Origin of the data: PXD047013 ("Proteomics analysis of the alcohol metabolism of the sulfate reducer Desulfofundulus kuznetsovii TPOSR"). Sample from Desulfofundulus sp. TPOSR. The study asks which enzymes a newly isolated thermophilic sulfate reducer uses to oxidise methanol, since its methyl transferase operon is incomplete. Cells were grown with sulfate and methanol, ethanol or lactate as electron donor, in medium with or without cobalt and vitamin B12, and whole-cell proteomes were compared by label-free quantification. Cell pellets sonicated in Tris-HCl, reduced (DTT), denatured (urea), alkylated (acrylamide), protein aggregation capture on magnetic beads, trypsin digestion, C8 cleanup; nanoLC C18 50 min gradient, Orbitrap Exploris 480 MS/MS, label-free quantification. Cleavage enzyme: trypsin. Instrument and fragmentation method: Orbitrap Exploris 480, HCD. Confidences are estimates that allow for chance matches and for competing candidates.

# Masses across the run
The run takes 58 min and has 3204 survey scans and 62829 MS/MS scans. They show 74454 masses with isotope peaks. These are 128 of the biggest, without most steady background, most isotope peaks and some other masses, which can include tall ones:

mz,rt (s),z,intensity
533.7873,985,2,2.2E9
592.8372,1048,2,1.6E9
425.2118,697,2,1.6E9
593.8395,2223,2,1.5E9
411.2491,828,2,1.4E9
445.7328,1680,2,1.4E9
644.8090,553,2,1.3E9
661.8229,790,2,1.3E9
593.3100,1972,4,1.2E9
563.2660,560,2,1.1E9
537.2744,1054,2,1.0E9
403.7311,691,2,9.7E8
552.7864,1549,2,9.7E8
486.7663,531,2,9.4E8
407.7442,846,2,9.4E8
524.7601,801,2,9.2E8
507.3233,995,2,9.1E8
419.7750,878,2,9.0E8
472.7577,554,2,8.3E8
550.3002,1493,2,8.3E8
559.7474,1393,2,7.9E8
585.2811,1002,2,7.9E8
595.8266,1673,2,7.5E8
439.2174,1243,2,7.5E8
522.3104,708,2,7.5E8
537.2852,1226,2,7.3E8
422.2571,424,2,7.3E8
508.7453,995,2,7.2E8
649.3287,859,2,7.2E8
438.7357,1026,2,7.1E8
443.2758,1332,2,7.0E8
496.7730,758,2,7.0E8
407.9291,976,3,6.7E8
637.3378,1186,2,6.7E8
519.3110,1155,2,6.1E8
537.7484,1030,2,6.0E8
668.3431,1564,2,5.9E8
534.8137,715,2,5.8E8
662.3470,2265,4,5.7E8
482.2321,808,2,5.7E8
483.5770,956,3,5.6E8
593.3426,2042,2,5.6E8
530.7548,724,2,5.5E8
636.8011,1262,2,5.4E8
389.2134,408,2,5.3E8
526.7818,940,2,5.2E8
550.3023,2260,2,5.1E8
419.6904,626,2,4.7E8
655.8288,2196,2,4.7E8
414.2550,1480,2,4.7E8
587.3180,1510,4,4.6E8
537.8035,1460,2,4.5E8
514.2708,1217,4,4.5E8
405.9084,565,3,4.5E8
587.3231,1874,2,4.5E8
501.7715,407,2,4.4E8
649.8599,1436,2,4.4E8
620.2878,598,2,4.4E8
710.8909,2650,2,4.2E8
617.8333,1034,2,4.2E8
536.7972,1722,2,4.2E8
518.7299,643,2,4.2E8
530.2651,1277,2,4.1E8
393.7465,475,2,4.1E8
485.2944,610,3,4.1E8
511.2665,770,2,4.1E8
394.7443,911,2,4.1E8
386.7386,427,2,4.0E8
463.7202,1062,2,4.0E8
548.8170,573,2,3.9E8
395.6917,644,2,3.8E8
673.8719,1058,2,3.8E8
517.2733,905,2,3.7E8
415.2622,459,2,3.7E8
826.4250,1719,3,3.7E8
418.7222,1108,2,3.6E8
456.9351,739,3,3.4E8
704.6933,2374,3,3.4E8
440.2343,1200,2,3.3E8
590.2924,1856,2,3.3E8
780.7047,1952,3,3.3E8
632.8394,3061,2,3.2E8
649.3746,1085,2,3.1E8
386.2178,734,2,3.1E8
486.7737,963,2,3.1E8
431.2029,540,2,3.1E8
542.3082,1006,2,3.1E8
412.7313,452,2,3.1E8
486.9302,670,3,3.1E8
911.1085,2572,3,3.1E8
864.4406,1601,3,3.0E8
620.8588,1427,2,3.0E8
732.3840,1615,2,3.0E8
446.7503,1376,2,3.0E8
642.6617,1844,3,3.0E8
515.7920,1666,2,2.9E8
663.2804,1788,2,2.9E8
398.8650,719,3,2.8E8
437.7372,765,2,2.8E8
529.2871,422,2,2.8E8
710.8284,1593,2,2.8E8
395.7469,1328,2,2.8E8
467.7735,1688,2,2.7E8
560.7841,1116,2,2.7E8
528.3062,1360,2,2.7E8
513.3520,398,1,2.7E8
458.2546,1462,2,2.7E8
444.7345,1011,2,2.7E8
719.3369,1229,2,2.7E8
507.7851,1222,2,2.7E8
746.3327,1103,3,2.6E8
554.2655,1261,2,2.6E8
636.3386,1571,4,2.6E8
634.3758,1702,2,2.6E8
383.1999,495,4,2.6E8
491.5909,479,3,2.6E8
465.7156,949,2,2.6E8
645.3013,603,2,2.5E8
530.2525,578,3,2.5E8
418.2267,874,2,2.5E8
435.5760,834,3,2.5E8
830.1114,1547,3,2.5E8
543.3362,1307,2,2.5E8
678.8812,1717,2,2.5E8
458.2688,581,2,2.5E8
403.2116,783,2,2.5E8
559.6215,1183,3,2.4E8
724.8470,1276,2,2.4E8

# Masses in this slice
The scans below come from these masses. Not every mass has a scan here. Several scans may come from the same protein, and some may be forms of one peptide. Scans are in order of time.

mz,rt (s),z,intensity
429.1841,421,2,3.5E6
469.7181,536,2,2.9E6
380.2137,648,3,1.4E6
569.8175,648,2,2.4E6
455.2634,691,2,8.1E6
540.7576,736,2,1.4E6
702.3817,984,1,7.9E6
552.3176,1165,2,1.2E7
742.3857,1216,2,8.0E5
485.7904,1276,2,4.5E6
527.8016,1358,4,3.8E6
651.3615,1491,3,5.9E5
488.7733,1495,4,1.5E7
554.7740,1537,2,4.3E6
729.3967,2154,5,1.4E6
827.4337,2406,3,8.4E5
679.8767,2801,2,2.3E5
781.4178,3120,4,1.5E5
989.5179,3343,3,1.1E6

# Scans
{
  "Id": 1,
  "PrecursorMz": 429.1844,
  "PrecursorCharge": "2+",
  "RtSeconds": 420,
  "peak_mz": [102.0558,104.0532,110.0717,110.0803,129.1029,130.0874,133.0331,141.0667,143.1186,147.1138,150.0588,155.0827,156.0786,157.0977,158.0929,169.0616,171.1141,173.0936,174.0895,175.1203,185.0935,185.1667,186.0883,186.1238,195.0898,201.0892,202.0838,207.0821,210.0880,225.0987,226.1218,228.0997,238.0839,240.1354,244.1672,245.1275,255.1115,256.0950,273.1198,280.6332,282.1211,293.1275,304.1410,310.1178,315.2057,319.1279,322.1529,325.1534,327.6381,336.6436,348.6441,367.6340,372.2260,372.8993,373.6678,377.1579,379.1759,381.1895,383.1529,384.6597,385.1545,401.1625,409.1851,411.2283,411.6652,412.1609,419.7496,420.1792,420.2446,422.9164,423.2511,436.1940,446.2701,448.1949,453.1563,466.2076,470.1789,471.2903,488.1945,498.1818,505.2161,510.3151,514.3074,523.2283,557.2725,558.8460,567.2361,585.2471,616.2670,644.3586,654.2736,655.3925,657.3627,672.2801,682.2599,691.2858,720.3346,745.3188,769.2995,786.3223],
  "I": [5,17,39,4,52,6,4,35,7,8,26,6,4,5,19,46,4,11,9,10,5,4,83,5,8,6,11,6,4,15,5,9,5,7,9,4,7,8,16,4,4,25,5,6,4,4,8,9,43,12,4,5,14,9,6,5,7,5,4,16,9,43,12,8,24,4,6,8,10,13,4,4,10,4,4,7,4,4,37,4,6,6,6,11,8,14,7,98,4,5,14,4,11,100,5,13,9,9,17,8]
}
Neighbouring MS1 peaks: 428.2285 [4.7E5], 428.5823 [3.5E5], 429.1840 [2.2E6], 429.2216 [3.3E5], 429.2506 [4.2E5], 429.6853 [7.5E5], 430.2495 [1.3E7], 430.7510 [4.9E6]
Fragment ions:
y1 +M: 150.0588
y2 +G: 207.0821
y4 +HG: 401.1625
y5 +S: 488.1945
y6 +P: 585.2471
y6++: 293.1275
y7 +S: 672.2801
y7++: 336.6436
y8 +N: 786.3223
b2 +AN: 186.0883
b3 +S: 273.1198
y4-H2O: 383.1529
y5-H2O: 470.1789
y6-H2O: 567.2361
y7-H2O: 654.2736
y7-H2O++: 327.6381
y8-NH3: 769.2995
y8-H2O++: 384.6597
y8-NH3++: 385.1545
b2-NH3: 169.0616
b3-H2O: 255.1115
b3-NH3: 256.0950
b8-NH3: 691.2858
a2: 158.0929
a3: 245.1275
precursor-H2O++: 420.1792
internal SP-CO: 157.0977
internal NS-CO: 174.0895
internal SP: 185.0935
internal HG: 195.0898
internal NS: 202.0838
internal SH: 225.0987
internal SHG: 282.1211
internal PSH-H2O: 304.1410
internal PSH: 322.1529
internal PSHG: 379.1759
internal SPSH: 409.1851
internal PSHGG: 436.1940
M immonium: 104.0532
H immonium: 110.0717
Interpretation: ANSPSHGGM (confidence 0.99)
Protein: Predicted Fe-Mo cluster-binding protein, NifX family (SAMN02745219_02244, A0A1M6I8A3, Desulfofundulus thermosubterraneus)

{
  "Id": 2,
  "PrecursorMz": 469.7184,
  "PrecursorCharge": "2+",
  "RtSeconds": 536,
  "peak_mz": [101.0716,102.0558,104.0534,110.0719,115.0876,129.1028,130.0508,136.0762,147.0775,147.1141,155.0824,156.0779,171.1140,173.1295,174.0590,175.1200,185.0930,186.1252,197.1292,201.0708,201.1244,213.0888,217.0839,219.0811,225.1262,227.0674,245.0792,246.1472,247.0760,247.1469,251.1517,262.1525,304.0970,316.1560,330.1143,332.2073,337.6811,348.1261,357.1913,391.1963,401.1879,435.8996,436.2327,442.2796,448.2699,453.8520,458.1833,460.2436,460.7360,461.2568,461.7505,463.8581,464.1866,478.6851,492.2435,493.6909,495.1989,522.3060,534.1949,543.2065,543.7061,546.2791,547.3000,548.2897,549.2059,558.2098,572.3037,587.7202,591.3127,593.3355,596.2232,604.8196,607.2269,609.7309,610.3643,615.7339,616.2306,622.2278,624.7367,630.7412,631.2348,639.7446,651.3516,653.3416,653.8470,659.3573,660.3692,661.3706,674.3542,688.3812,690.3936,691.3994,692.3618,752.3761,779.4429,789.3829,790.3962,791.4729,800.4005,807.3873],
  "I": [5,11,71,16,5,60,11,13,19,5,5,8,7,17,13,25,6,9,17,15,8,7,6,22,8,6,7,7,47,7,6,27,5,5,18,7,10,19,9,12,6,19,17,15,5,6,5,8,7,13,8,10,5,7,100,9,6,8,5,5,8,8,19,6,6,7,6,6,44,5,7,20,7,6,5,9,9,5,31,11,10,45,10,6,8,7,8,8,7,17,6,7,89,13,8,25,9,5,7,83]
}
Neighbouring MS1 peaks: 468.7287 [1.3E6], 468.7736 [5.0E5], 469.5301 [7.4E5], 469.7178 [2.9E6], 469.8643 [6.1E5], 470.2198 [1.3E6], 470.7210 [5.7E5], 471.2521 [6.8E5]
Fragment ions:
y1 +R: 175.1200
y2 +S: 262.1525
y3 +E: 391.1963
y4 +T: 492.2435
y5 +V: 591.3127
y6 +T: 692.3618
y7 +D: 807.3873
b2 +MD: 247.0760
b3 +T: 348.1261
y6-H2O: 674.3542
y6-H2O++: 337.6811
y7-H2O: 789.3829
b3-H2O: 330.1143
a2: 219.0811
internal TV-CO: 173.1295
internal TV: 201.1244
internal DT: 217.0839
E immonium: 102.0558
M immonium: 104.0534
Interpretation: MDTVTESR (confidence 0.99)
Protein: Inosine-5'-monophosphate dehydrogenase (guaB, A0A1M6CIL3, Desulfofundulus thermosubterraneus)

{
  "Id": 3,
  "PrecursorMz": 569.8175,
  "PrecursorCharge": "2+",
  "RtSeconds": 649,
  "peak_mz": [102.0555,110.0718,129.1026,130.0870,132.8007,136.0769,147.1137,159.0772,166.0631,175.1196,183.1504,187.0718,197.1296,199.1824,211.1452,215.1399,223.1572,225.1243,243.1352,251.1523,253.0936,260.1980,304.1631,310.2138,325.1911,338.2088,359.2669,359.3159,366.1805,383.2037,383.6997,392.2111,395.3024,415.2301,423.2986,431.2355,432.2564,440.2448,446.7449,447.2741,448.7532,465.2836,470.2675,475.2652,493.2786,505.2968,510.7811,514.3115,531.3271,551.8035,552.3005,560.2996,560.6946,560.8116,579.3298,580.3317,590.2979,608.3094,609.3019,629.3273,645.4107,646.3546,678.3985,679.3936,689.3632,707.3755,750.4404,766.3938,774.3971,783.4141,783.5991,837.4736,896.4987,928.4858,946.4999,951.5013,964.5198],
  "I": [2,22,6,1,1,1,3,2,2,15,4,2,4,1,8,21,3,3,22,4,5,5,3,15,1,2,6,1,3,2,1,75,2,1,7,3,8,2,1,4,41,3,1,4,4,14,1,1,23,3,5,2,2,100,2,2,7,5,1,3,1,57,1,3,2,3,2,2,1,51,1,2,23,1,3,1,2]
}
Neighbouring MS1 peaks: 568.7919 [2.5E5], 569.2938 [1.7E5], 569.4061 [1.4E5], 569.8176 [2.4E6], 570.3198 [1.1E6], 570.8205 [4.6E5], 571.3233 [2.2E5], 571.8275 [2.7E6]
Fragment ions:
y1 +R: 175.1196
y2 +E: 304.1631
y3 +K: 432.2564
y4 +V: 531.3271
y5 +D: 646.3546
y6 +H: 783.4141
y6++: 392.2111
y7 +L: 896.4987
y7++: 448.7532
y8++ +L: 505.2968
b2 +EL: 243.1352
b4 +LH: 493.2786
b5 +D: 608.3094
b6 +V: 707.3755
b8 +KE: 964.5198
y3-NH3: 415.2301
y5-NH3: 629.3273
y6-NH3: 766.3938
y6-H2O++: 383.2037
y6-NH3++: 383.6997
y7-NH3++: 440.2448
b2-H2O: 225.1243
b3-H2O: 338.2088
b4-H2O: 475.2652
b5-H2O: 590.2979
b6-H2O: 689.3632
b8-H2O: 946.4999
a1: 102.0555
a2: 215.1399
a4: 465.2836
precursor-H2O++: 560.8116
internal LH-CO: 223.1572
internal LH: 251.1523
internal HD: 253.0936
internal LHD: 366.1805
H immonium: 110.0718
Interpretation: ELLHDVKER (confidence 0.99)
Protein: Ribosome-binding factor A (rbfA, A0A1M6B4Y1, Desulfofundulus thermosubterraneus)

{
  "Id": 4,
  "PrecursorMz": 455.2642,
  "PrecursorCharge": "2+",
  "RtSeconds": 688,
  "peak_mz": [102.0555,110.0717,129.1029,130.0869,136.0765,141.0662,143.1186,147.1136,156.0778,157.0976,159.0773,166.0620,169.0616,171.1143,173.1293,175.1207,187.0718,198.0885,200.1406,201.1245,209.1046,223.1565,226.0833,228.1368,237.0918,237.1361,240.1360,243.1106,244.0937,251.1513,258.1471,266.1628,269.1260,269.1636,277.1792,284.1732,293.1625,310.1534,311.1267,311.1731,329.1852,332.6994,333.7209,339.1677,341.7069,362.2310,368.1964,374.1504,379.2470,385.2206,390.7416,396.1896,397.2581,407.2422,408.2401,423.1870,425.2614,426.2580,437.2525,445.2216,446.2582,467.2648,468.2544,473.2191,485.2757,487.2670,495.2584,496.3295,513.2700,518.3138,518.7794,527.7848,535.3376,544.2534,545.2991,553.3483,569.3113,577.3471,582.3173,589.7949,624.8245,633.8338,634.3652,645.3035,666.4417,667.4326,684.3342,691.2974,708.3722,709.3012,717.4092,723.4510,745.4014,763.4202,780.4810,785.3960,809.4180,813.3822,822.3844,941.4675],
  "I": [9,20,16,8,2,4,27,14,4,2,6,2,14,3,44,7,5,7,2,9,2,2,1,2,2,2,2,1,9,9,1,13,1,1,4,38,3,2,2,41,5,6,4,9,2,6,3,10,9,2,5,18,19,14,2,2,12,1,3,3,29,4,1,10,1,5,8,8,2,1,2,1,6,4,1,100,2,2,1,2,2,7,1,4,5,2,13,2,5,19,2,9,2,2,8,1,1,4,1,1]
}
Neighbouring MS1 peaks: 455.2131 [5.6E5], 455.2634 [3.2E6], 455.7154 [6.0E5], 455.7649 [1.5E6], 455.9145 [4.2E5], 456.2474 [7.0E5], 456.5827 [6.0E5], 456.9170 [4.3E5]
Fragment ions:
y1 +K: 147.1136
y2 +H: 284.1732
y3 +I: 397.2581
y4 +V: 496.3295
y5 +G: 553.3483
y5++: 277.1792
y6 +I: 666.4417
y6++: 333.7209
y7 +G: 723.4510
y7++: 362.2310
y8 +G: 780.4810
y8++: 390.7416
b2 +EG: 187.0718
b3 +G: 244.0937
b6 +IGV: 513.2700
b8 +IH: 763.4202
y1-H2O: 129.1029
y1-NH3: 130.0869
y2-H2O: 266.1628
y3-H2O: 379.2470
b2-H2O: 169.0616
b3-H2O: 226.0833
b4-H2O: 339.1677
b5-H2O: 396.1896
b6-H2O: 495.2584
b8-H2O: 745.4014
a1: 102.0555
a2: 159.0773
a6: 485.2757
precursor-H2O++: 446.2582
internal GI-CO: 143.1186
internal GV: 157.0976
internal GI: 171.1143
internal IH-CO: 223.1565
internal GGI: 228.1368
internal IH: 251.1513
internal GVIH: 407.2422
H immonium: 110.0717
Interpretation: EGGIGVIHK (confidence 0.99)
Protein: Inosine-5'-monophosphate dehydrogenase (guaB, A0A1M6CIL3, Desulfofundulus thermosubterraneus)

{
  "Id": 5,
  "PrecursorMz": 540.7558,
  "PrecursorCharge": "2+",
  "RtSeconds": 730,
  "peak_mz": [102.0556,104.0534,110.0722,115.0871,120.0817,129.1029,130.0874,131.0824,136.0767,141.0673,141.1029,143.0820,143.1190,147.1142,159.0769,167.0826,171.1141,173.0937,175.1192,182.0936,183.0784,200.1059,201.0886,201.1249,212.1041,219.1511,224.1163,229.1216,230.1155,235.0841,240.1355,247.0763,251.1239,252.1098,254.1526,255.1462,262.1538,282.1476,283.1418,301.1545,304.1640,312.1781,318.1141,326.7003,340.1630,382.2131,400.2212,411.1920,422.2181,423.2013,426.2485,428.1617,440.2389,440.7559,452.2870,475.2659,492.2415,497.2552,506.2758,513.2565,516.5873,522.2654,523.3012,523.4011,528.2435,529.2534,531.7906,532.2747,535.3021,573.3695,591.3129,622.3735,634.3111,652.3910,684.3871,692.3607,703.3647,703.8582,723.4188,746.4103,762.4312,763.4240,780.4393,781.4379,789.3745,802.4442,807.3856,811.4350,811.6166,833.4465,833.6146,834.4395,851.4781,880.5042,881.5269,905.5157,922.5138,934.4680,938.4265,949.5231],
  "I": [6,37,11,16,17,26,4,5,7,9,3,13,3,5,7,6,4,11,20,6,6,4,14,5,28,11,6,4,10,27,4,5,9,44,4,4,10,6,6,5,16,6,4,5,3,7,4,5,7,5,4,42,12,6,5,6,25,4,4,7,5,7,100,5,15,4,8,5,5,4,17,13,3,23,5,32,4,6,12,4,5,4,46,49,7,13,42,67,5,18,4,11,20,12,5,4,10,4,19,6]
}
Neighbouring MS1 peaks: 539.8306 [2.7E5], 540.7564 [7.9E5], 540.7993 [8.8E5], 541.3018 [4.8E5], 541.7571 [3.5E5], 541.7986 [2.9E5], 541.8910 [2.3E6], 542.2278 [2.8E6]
Against scan 2, this peptide measures about 142.07 Da heavier. The peaks in common include scan 2's y1, y2, y4, y5, y6 and y7.
Fragment ions:
y1 +R: 175.1192
y2 +S: 262.1538
y4 +TE: 492.2415
y5 +V: 591.3129
y6 +T: 692.3607
y7 +D: 807.3856
y8 +M: 938.4265
b2 +AA: 143.0820
y7-H2O: 789.3745
a2: 115.0871
E immonium: 102.0556
M immonium: 104.0534
Interpretation: AAMDTVTESR (confidence 0.99)
Protein: Inosine-5'-monophosphate dehydrogenase (guaB, A0A1M6CIL3, Desulfofundulus thermosubterraneus)

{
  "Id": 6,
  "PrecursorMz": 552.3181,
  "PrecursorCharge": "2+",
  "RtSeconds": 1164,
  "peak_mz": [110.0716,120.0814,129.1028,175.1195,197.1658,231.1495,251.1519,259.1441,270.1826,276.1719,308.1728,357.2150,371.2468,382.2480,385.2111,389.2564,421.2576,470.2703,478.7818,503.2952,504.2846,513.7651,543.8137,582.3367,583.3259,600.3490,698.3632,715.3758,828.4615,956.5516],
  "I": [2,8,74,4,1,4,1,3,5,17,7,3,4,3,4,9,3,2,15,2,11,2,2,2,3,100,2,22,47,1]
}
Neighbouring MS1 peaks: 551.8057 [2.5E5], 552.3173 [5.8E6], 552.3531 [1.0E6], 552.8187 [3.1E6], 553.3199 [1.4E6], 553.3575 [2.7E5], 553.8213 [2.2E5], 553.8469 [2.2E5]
Fragment ions:
y1 +R: 175.1195
y4 +SIQ: 503.2952
y5 +P: 600.3490
y6 +D: 715.3758
y7 +L: 828.4615
y8 +K: 956.5516
y8++: 478.7818
b2 +FK: 276.1719
b3 +L: 389.2564
b4 +D: 504.2846
y5-H2O: 582.3367
y8-NH3++: 470.2703
b2-NH3: 259.1441
b3-H2O: 371.2468
b5-H2O: 583.3259
internal KLD: 357.2150
F immonium: 120.0814
Interpretation: FKLDPSIQR (confidence 0.99)
Protein: Ribosome-binding factor A (rbfA, A0A1M6B4Y1, Desulfofundulus thermosubterraneus)

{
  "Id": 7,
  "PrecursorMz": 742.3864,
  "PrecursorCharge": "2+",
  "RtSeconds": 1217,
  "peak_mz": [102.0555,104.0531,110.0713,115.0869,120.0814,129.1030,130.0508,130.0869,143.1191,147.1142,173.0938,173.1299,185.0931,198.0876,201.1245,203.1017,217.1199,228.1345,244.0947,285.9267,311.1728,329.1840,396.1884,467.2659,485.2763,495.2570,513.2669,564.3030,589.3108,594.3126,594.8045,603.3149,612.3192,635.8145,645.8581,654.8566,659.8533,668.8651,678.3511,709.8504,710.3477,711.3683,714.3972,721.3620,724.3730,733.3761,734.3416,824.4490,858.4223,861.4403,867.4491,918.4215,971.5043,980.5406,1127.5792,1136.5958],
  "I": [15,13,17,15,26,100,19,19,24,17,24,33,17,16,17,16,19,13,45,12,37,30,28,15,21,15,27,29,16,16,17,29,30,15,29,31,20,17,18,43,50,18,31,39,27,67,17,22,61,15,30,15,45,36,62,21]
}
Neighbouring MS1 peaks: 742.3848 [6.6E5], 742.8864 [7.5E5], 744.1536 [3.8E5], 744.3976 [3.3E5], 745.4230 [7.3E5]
Compared with scan 4, the neutral mass is about 574.24 Da heavier. Shared peaks include scan 4's b3 and b6. Shifted by that mass, divided by the ion's charge: that scan's y1 to 721.3620 (y6 here), y2 to 858.4223 (y7 here), y3 to 971.5043 (y8 here), y5++ to 564.3030 (y10++ here).
Fragment ions:
y6: 721.3620
y7 +H: 858.4223
y8 +I: 971.5043
y10++ +GV: 564.3030
b3 +EGG: 244.0947
b6 +IGV: 513.2669
b11: 1136.5958
b12++ +S: 612.3192
b13++ +I: 668.8651
y1-H2O: 130.0508
b5-H2O: 396.1884
b6-H2O: 495.2570
b12-H2O++: 603.3149
b13-H2O++: 659.8533
a1: 102.0555
a6: 485.2763
precursor-H2O++: 733.3761
internal GGI: 228.1345
M immonium: 104.0531
H immonium: 110.0713
Interpretation: EGGIGVIHKNMSIE (confidence 0.99)
Protein: Inosine-5'-monophosphate dehydrogenase (guaB, A0A1M6CIL3, Desulfofundulus thermosubterraneus)

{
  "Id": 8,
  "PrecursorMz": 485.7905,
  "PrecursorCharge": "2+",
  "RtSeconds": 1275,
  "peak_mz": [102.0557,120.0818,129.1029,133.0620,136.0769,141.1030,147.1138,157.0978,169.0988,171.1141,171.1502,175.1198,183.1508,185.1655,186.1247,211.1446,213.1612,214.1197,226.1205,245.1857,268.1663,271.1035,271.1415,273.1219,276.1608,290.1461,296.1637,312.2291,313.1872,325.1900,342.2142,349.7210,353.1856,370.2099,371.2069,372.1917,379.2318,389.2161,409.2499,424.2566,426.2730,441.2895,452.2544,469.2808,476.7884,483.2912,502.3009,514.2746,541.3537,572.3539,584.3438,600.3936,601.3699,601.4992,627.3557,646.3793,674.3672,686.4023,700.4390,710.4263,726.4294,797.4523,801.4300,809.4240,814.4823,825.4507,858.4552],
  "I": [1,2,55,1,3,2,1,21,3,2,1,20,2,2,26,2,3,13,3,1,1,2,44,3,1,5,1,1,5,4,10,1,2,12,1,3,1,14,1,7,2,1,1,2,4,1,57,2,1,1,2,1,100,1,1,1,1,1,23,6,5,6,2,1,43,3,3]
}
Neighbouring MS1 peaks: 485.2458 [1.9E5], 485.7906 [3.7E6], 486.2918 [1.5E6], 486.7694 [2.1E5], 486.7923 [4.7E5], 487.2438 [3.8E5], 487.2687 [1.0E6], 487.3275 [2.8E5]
Fragment ions:
y1 +R: 175.1198
y2 +D: 290.1461
y3 +V: 389.2161
y4 +L: 502.3009
y5 +V: 601.3699
y6 +V: 700.4390
y7 +N: 814.4823
b2 +GV: 157.0978
b3 +N: 271.1415
b4 +V: 370.2099
b5 +V: 469.2808
y2-NH3: 273.1219
y3-H2O: 371.2069
y3-NH3: 372.1917
y5-NH3: 584.3438
y7-NH3: 797.4523
b4-NH3: 353.1856
b5-NH3: 452.2544
a2: 129.1029
a4: 342.2142
precursor-H2O++: 476.7884
internal VL-CO: 185.1655
internal VN-CO: 186.1247
internal VL: 213.1612
internal VN: 214.1197
internal VVL: 312.2291
internal VNV: 313.1872
internal NVVL: 426.2730
Interpretation: GVNVVLVDR (confidence 0.99)
Protein: Predicted Fe-Mo cluster-binding protein, NifX family (SAMN02745219_02244, A0A1M6I8A3, Desulfofundulus thermosubterraneus)

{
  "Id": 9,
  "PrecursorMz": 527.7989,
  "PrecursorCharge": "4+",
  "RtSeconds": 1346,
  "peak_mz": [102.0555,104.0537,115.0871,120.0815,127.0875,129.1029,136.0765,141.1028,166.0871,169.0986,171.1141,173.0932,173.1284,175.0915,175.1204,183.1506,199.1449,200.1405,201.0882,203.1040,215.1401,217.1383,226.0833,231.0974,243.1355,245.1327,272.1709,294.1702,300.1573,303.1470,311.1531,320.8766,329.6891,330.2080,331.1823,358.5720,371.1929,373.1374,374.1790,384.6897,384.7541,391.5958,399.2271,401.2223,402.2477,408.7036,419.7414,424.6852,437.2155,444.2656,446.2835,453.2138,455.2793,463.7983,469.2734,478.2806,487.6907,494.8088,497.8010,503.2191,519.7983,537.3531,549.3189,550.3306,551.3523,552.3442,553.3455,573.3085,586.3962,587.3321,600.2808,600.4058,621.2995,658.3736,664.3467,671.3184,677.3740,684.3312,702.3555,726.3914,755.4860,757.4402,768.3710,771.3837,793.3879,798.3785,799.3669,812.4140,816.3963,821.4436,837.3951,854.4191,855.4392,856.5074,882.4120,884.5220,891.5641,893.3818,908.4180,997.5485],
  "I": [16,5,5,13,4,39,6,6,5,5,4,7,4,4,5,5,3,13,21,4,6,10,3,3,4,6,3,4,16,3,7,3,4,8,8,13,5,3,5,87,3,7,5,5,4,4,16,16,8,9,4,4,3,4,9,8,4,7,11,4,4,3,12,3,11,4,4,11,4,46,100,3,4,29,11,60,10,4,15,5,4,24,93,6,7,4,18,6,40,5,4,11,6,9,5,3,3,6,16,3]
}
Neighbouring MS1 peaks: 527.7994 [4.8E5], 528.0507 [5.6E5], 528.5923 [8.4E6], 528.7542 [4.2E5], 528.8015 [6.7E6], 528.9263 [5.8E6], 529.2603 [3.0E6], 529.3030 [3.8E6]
Fragment ions:
y1 +R: 175.1204
y3 +NL: 402.2477
y4 +F: 549.3189
y5 +D: 664.3467
y6 +E: 793.3879
y7 +D: 908.4180
b2 +RH: 294.1702
b7: 891.5641
b7++: 446.2835
b8++ +P: 494.8088
b8+++: 330.2080
b9++ +I: 551.3523
E immonium: 102.0555
F immonium: 120.0815
Interpretation: RHKVEKLPIVDEDFNLR (confidence 0.90)
Protein: Inosine-5'-monophosphate dehydrogenase (guaB, A0A1M6CIL3, Desulfofundulus thermosubterraneus)

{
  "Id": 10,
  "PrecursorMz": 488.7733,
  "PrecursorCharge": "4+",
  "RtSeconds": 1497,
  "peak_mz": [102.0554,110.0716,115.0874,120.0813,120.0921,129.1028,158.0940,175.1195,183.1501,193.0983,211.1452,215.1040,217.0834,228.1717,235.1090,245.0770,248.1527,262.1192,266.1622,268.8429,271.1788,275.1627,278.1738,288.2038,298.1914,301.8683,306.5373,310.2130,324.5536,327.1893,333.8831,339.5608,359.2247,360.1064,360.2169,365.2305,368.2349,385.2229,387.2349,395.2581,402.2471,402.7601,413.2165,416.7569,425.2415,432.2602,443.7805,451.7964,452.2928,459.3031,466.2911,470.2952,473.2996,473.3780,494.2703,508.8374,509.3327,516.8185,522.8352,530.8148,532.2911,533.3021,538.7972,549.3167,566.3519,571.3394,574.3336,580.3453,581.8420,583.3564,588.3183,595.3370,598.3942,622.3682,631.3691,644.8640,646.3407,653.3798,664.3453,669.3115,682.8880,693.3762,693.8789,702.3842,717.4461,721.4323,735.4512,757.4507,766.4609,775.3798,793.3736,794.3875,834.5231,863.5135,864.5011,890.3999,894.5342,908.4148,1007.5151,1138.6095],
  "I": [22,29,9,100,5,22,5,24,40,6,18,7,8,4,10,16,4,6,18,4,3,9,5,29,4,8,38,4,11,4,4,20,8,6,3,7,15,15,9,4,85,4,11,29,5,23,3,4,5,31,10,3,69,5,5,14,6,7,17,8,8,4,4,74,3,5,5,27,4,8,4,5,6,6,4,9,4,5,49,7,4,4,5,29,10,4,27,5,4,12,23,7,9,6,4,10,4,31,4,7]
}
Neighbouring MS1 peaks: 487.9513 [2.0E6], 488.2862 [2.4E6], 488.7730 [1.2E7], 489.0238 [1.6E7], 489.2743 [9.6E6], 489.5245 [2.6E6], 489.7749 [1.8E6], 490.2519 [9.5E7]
Compared with scan 9, this peptide measures about 156.10 Da lighter. Shared peaks include scan 9's y1, y3, y4, y5 and y7. Shifted by that mass, divided by the ion's charge: scan 9's b7 to 735.4512 (b6 here), b7++ to 368.2349 (b6++ here), b8++ to 416.7569 (b7++ here), b8+++ to 278.1738 (b7+++ here), b9++ to 473.2996 (b8++ here).
Fragment ions:
y1 +R: 175.1195
y2 +L: 288.2038
y3 +N: 402.2471
y4 +F: 549.3167
y4++: 275.1627
y5 +D: 664.3453
y7 +DE: 908.4148
b2 +HK: 266.1622
b3 +V: 365.2305
b4 +E: 494.2703
b5 +K: 622.3682
b6 +L: 735.4512
b6++: 368.2349
b7++ +P: 416.7569
b7+++: 278.1738
b8++ +I: 473.2996
b9++ +V: 522.8352
b10++ +D: 580.3453
b10+++: 387.2349
b11++ +E: 644.8640
b12++ +D: 702.3842
y1-NH3: 158.0940
y2-NH3: 271.1788
y3-NH3: 385.2229
y4-NH3: 532.2911
y5-H2O: 646.3407
y6-H2O: 775.3798
y7-H2O: 890.3999
b2-H2O: 248.1527
b6-H2O: 717.4461
b6-H2O++: 359.2247
b10-H2O++: 571.3394
b12-H2O++: 693.3762
b12-NH3++: 693.8789
internal LP-CO: 183.1501
internal LP: 211.1452
internal VD: 215.1040
internal DE-CO: 217.0834
internal KV: 228.1717
internal DE: 245.0770
internal FN: 262.1192
internal PIV: 310.2130
internal DED: 360.1064
internal PIVD: 425.2415
internal VEKL: 470.2952
internal PIVDED: 669.3115
E immonium: 102.0554
H immonium: 110.0716
F immonium: 120.0813
Interpretation: HKVEKLPIVDEDFNLR (confidence 0.99)
Protein: Inosine-5'-monophosphate dehydrogenase (guaB, A0A1M6CIL3, Desulfofundulus thermosubterraneus)

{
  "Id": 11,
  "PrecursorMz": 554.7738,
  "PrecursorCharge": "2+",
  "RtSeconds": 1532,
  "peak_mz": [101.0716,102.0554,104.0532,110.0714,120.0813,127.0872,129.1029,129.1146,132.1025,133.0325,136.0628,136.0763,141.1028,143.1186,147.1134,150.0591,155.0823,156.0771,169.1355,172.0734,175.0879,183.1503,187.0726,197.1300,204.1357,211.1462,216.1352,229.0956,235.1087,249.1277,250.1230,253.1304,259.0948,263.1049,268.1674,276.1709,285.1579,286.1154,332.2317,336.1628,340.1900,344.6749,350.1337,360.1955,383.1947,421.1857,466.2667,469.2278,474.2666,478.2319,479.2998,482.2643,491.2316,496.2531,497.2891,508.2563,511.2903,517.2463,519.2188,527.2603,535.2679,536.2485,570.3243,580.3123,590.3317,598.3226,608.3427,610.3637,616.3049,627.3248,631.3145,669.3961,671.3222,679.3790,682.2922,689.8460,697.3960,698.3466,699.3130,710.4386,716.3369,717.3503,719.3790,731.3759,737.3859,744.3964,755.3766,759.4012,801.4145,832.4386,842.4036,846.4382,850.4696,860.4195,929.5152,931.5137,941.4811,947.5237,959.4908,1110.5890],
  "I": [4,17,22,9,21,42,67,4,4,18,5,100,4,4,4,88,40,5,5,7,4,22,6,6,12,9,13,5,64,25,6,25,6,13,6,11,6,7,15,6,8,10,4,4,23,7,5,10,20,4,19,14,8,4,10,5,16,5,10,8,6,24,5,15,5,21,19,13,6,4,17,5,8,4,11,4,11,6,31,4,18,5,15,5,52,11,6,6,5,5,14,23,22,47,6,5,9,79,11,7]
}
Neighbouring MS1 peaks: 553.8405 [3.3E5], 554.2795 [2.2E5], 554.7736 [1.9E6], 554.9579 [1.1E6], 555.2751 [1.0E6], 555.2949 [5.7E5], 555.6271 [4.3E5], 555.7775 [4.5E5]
Fragment ions:
y1 +M: 150.0591
y2 +V: 249.1277
y6: 631.3145
y8 +SK: 846.4382
b2 +DF: 263.1049
b3 +S: 350.1337
b4 +K: 478.2319
b7 +PVG: 731.3759
b8 +E: 860.4195
b9 +V: 959.4908
b8-H2O: 842.4036
b9-H2O: 941.4811
a2: 235.1087
internal PVGE: 383.1947
internal PVGEV: 482.2643
E immonium: 102.0554
M immonium: 104.0532
F immonium: 120.0813
Interpretation: DFSKPVGEVM (confidence 0.99)
Protein: Inosine-5'-monophosphate dehydrogenase (guaB, A0A1M6CIL3, Desulfofundulus thermosubterraneus)

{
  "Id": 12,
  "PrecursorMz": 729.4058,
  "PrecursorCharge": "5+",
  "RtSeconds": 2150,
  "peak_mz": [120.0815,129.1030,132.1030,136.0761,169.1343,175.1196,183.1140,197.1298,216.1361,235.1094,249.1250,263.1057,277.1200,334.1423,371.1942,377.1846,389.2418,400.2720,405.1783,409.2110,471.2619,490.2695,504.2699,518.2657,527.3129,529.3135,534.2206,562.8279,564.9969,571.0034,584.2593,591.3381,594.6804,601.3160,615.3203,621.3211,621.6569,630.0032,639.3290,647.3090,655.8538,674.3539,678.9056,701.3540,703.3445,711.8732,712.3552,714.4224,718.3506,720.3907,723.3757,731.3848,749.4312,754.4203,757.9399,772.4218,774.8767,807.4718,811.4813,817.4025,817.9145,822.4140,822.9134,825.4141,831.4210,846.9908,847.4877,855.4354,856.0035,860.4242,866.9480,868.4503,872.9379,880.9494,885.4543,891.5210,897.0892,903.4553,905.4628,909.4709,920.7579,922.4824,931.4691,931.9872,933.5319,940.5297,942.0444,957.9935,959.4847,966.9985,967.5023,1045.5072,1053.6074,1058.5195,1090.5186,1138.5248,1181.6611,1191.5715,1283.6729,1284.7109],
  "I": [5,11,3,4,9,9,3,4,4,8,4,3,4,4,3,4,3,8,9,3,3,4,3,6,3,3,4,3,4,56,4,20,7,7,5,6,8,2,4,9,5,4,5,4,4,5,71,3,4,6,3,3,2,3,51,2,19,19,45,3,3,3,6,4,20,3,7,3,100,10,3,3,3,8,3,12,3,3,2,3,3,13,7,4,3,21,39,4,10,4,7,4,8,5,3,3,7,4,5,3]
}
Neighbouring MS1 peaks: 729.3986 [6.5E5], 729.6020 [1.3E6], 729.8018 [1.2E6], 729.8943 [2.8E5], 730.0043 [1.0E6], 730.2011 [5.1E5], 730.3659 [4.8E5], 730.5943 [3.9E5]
Against scan 11, this peptide measures about 2534.46 Da heavier. Recurring here: that scan's b2, b7, b8 and b9.
Fragment ions:
y1 +R: 175.1196
y11++: 678.9056
y13++ +GT: 757.9399
y14++ +V: 807.4718
y15++ +P: 856.0035
y15+++: 571.0034
y16++ +A: 891.5210
y16+++: 594.6804
y17++ +T: 942.0444
b2 +DF: 263.1057
b6: 674.3539
b7 +G: 731.3848
b8 +E: 860.4242
b9 +V: 959.4847
b10 +M: 1090.5186
b11 +T: 1191.5715
b14++ +KDN: 774.8767
b15++ +L: 831.4210
b16++ +V: 880.9494
b17++ +T: 931.4691
b17+++: 621.3211
b18++ +A: 966.9985
y9-H2O++: 562.8279
y13-NH3++: 749.4312
y15-H2O++: 846.9908
y15-NH3++: 847.4877
y17-NH3++: 933.5319
b15-H2O++: 822.4140
b15-NH3++: 822.9134
b17-H2O++: 922.4824
b18-H2O++: 957.9935
a2: 235.1094
internal PV-CO: 169.1343
internal PV: 197.1298
internal SK: 216.1361
internal LEQ: 371.1942
internal KDNL: 471.2619
F immonium: 120.0815
b17+++ isotope: 621.6569
b18++ isotope: 967.5023
Interpretation: DFSKPVGEVMTKDNLVTAPVGTTLEQAKEILRR (confidence 0.90)
Protein: Inosine-5'-monophosphate dehydrogenase (guaB, A0A1M6CIL3, Desulfofundulus thermosubterraneus)

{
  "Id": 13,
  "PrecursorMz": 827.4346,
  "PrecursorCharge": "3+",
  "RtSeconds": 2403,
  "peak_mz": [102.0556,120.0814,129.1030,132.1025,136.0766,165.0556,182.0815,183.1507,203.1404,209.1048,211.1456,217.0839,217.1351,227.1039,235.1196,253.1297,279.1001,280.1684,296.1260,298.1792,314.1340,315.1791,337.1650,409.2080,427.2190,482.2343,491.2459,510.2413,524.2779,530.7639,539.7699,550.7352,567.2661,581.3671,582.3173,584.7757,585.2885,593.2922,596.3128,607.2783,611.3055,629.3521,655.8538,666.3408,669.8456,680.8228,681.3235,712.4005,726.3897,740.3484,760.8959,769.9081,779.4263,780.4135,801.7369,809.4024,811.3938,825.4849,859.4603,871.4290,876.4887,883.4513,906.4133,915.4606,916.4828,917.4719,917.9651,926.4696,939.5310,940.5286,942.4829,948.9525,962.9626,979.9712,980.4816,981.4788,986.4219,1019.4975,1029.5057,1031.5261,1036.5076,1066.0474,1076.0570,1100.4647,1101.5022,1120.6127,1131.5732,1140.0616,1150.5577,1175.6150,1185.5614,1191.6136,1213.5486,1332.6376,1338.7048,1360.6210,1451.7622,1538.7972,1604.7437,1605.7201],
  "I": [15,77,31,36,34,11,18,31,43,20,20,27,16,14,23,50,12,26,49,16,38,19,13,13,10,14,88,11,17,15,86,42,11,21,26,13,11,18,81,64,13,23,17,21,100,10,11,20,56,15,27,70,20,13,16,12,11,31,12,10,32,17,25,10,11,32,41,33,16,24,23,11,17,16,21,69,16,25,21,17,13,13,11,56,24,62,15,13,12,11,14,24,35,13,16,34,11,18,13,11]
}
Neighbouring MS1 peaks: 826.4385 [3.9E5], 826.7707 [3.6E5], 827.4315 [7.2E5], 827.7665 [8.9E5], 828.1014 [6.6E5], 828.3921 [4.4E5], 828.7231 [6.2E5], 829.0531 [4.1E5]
Fragment ions:
y1 +L: 132.1025
y2 +A: 203.1404
y6: 629.3521
y9 +PES: 942.4829
y10 +S: 1029.5057
b4: 510.2413
b5 +G: 567.2661
b6 +V: 666.3408
b7 +I: 779.4263
b9 +SD: 981.4788
b9++: 491.2459
b10++ +P: 539.7699
b11 +I: 1191.6136
b11++: 596.3128
b12 +F: 1338.7048
b12++: 669.8456
b13 +L: 1451.7622
b13++: 726.3897
b14 +S: 1538.7972
b14++: 769.9081
b17++ +PES: 926.4696
b19++ +PI: 1031.5261
b9-H2O++: 482.2343
b10-H2O++: 530.7639
b14-H2O++: 760.8959
b17-H2O++: 917.4719
b17-NH3++: 917.9651
b20-H2O++: 1066.0474
internal PI-CO: 183.1507
internal PI: 211.1456
internal SE: 217.0839
internal PE: 227.1039
internal LSP-H2O: 280.1684
internal SPE-H2O: 296.1260
internal LSP: 298.1792
internal SPE: 314.1340
internal LSPE: 427.2190
internal PESPI: 524.2779
internal PESPIS: 611.3055
E immonium: 102.0556
F immonium: 120.0814
Interpretation: RSEHGVISDPIFLSPESPISEAL (confidence 0.99)
Protein: Inosine-5'-monophosphate dehydrogenase (guaB, A0A1M6CIL3, Desulfofundulus thermosubterraneus)

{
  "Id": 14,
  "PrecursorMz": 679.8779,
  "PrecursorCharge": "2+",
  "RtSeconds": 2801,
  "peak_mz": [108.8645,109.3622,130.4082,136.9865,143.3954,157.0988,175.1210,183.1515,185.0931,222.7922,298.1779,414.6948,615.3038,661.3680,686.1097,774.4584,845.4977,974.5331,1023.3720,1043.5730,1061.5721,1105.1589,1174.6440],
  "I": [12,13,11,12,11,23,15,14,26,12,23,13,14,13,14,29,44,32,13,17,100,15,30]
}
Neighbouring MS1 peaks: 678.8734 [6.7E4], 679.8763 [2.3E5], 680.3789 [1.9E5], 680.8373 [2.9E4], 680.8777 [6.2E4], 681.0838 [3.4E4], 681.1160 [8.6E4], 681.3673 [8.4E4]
Fragment ions:
y1 +R: 175.1210
y5: 661.3680
y6 +L: 774.4584
y7 +A: 845.4977
y8 +E: 974.5331
y9 +S: 1061.5721
y10 +I: 1174.6440
b2 +SP: 185.0931
b3 +I: 298.1779
y9-H2O: 1043.5730
a2: 157.0988
Interpretation: SPISEALLLMER (confidence 0.99)
Protein: Inosine-5'-monophosphate dehydrogenase (guaB, A0A1M6CIL3, Desulfofundulus thermosubterraneus)

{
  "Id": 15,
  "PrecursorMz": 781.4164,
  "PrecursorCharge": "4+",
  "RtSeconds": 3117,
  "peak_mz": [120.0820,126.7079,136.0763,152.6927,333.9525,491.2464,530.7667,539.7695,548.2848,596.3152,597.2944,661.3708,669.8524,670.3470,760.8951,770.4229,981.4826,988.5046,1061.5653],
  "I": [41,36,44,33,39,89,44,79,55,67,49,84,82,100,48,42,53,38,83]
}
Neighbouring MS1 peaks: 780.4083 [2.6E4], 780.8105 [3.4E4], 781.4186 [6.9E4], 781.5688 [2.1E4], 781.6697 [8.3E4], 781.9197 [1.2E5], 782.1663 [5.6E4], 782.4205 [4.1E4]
Compared with scan 13, this peptide measures about 642.35 Da heavier. The peaks in common include that scan's b9, b9++, b10++, b11++ and b12++.
Fragment ions:
y4: 548.2848
y5 +L: 661.3708
y9: 1061.5653
b9: 981.4826
b9++: 491.2464
b10++ +P: 539.7695
b11++ +I: 596.3152
b12++ +F: 669.8524
b10-H2O++: 530.7667
b14-H2O++: 760.8951
F immonium: 120.0820
Interpretation: RSEHGVISDPIFLSPESPISEALLLMER (confidence 0.90)
Protein: Inosine-5'-monophosphate dehydrogenase (guaB, A0A1M6CIL3, Desulfofundulus thermosubterraneus)

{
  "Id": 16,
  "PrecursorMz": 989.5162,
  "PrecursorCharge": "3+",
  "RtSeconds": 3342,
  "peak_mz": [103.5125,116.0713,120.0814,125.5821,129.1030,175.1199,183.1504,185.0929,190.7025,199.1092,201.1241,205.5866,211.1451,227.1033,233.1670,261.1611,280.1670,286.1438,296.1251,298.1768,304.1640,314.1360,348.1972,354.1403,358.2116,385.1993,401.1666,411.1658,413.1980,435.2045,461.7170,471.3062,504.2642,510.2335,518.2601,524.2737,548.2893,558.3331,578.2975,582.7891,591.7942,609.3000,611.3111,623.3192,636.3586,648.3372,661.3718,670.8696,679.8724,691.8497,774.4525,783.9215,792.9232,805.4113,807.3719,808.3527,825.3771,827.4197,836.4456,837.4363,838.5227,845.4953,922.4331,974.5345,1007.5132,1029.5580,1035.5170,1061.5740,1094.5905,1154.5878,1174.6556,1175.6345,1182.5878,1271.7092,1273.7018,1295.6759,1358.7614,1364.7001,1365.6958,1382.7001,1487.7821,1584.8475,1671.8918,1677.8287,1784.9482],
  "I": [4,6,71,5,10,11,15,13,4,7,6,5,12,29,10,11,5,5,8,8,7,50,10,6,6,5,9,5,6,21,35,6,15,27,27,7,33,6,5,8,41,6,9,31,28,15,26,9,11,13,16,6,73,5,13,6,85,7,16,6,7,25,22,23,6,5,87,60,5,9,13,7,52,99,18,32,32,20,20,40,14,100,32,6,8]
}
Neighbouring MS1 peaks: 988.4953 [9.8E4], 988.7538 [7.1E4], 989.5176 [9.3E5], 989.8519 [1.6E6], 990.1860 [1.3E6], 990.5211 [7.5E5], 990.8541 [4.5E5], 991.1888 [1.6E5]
Against scan 15, the neutral mass is about 156.11 Da lighter. The peaks in common include scan 15's y4, y5 and y9. Shifted by that mass, divided by the ion's charge: scan 15's b9 to 825.3771 (b8 here), b9++ to 413.1980 (b8++ here), b10++ to 461.7170 (b9++ here), b11++ to 518.2601 (b10++ here), b12++ to 591.7942 (b11++ here).
Fragment ions:
y1 +R: 175.1199
y2 +E: 304.1640
y3 +M: 435.2045
y4 +L: 548.2893
y5 +L: 661.3718
y6 +L: 774.4525
y7 +A: 845.4953
y8 +E: 974.5345
y9 +S: 1061.5740
y10 +I: 1174.6556
y11 +P: 1271.7092
y11++: 636.3586
y12 +S: 1358.7614
y12++: 679.8724
y13 +E: 1487.7821
y14 +P: 1584.8475
y14++: 792.9232
y15 +S: 1671.8918
y15++: 836.4456
y16 +L: 1784.9482
b3 +SEH: 354.1403
b4 +G: 411.1658
b5 +V: 510.2335
b6 +I: 623.3192
b8 +SD: 825.3771
b8++: 413.1980
b9 +P: 922.4331
b9++: 461.7170
b10 +I: 1035.5170
b10++: 518.2601
b11 +F: 1182.5878
b11++: 591.7942
b12 +L: 1295.6759
b12++: 648.3372
b13 +S: 1382.7001
b13++: 691.8497
y12-H2O++: 670.8696
y14-H2O++: 783.9215
b8-H2O: 807.3719
b11-H2O++: 582.7891
b13-H2O: 1364.7001
b16-H2O: 1677.8287
a11: 1154.5878
internal PI-CO: 183.1504
internal SP: 185.0929
internal PE-CO: 199.1092
internal IS: 201.1241
internal PI: 211.1451
internal PE: 227.1033
internal IF-CO: 233.1670
internal IF: 261.1611
internal LSP-H2O: 280.1670
internal SPE-H2O: 296.1251
internal LSP: 298.1768
internal SPE: 314.1360
internal PIF: 358.2116
internal SPES: 401.1666
internal LLLM: 471.3062
internal PESPI: 524.2737
internal PIFLS: 558.3331
internal PESPIS: 611.3111
F immonium: 120.0814
b13-H2O isotope: 1365.6958
Interpretation: SEHGVISDPIFLSPESPISEALLLMER (confidence 0.99)
Protein: Inosine-5'-monophosphate dehydrogenase (guaB, A0A1M6CIL3, Desulfofundulus thermosubterraneus)

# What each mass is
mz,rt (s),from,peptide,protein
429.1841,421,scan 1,ANSPSHGGM,"Predicted Fe-Mo cluster-binding protein, NifX family (A0A1M6I8A3)"
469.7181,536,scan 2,MDTVTESR,guaB
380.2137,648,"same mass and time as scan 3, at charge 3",ELLHDVKER,rbfA
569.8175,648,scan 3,ELLHDVKER,rbfA
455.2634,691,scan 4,EGGIGVIHK,guaB
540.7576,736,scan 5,AAMDTVTESR,guaB
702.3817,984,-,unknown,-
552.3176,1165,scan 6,FKLDPSIQR,rbfA
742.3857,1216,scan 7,EGGIGVIHKNMSIE,guaB
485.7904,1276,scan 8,GVNVVLVDR,"Predicted Fe-Mo cluster-binding protein, NifX family (A0A1M6I8A3)"
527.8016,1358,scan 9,RHKVEKLPIVDEDFNLR,guaB
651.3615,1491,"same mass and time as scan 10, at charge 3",HKVEKLPIVDEDFNLR,guaB
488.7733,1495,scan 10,HKVEKLPIVDEDFNLR,guaB
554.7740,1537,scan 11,DFSKPVGEVM,guaB
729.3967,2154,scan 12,DFSKPVGEVMTKDNLVTAPVGTTLEQAKEILRR,guaB
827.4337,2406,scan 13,RSEHGVISDPIFLSPESPISEAL,guaB
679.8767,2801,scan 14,SPISEALLLMER,guaB
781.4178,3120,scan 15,RSEHGVISDPIFLSPESPISEALLLMER,guaB
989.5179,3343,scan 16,SEHGVISDPIFLSPESPISEALLLMER,guaB

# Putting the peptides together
- Scans 1 and 8: 2 peptides of Predicted Fe-Mo cluster-binding protein, NifX family (SAMN02745219_02244, A0A1M6I8A3, Desulfofundulus thermosubterraneus). These scans cover residues 62-70 and 112-120 of its 123 residues.
- Scans 2, 4, 5, 7, 9, 10, 11, 12, 13, 14, 15 and 16: 12 peptides of Inosine-5'-monophosphate dehydrogenase (guaB, A0A1M6CIL3, Desulfofundulus thermosubterraneus). These scans cover residues 50-59, 67-80, 91-118 and 146-194 of its 486 residues.
- Scans 3 and 6: 2 peptides of Ribosome-binding factor A (rbfA, A0A1M6B4Y1, Desulfofundulus thermosubterraneus). These scans cover residues 91-99 and 105-113 of its 119 residues.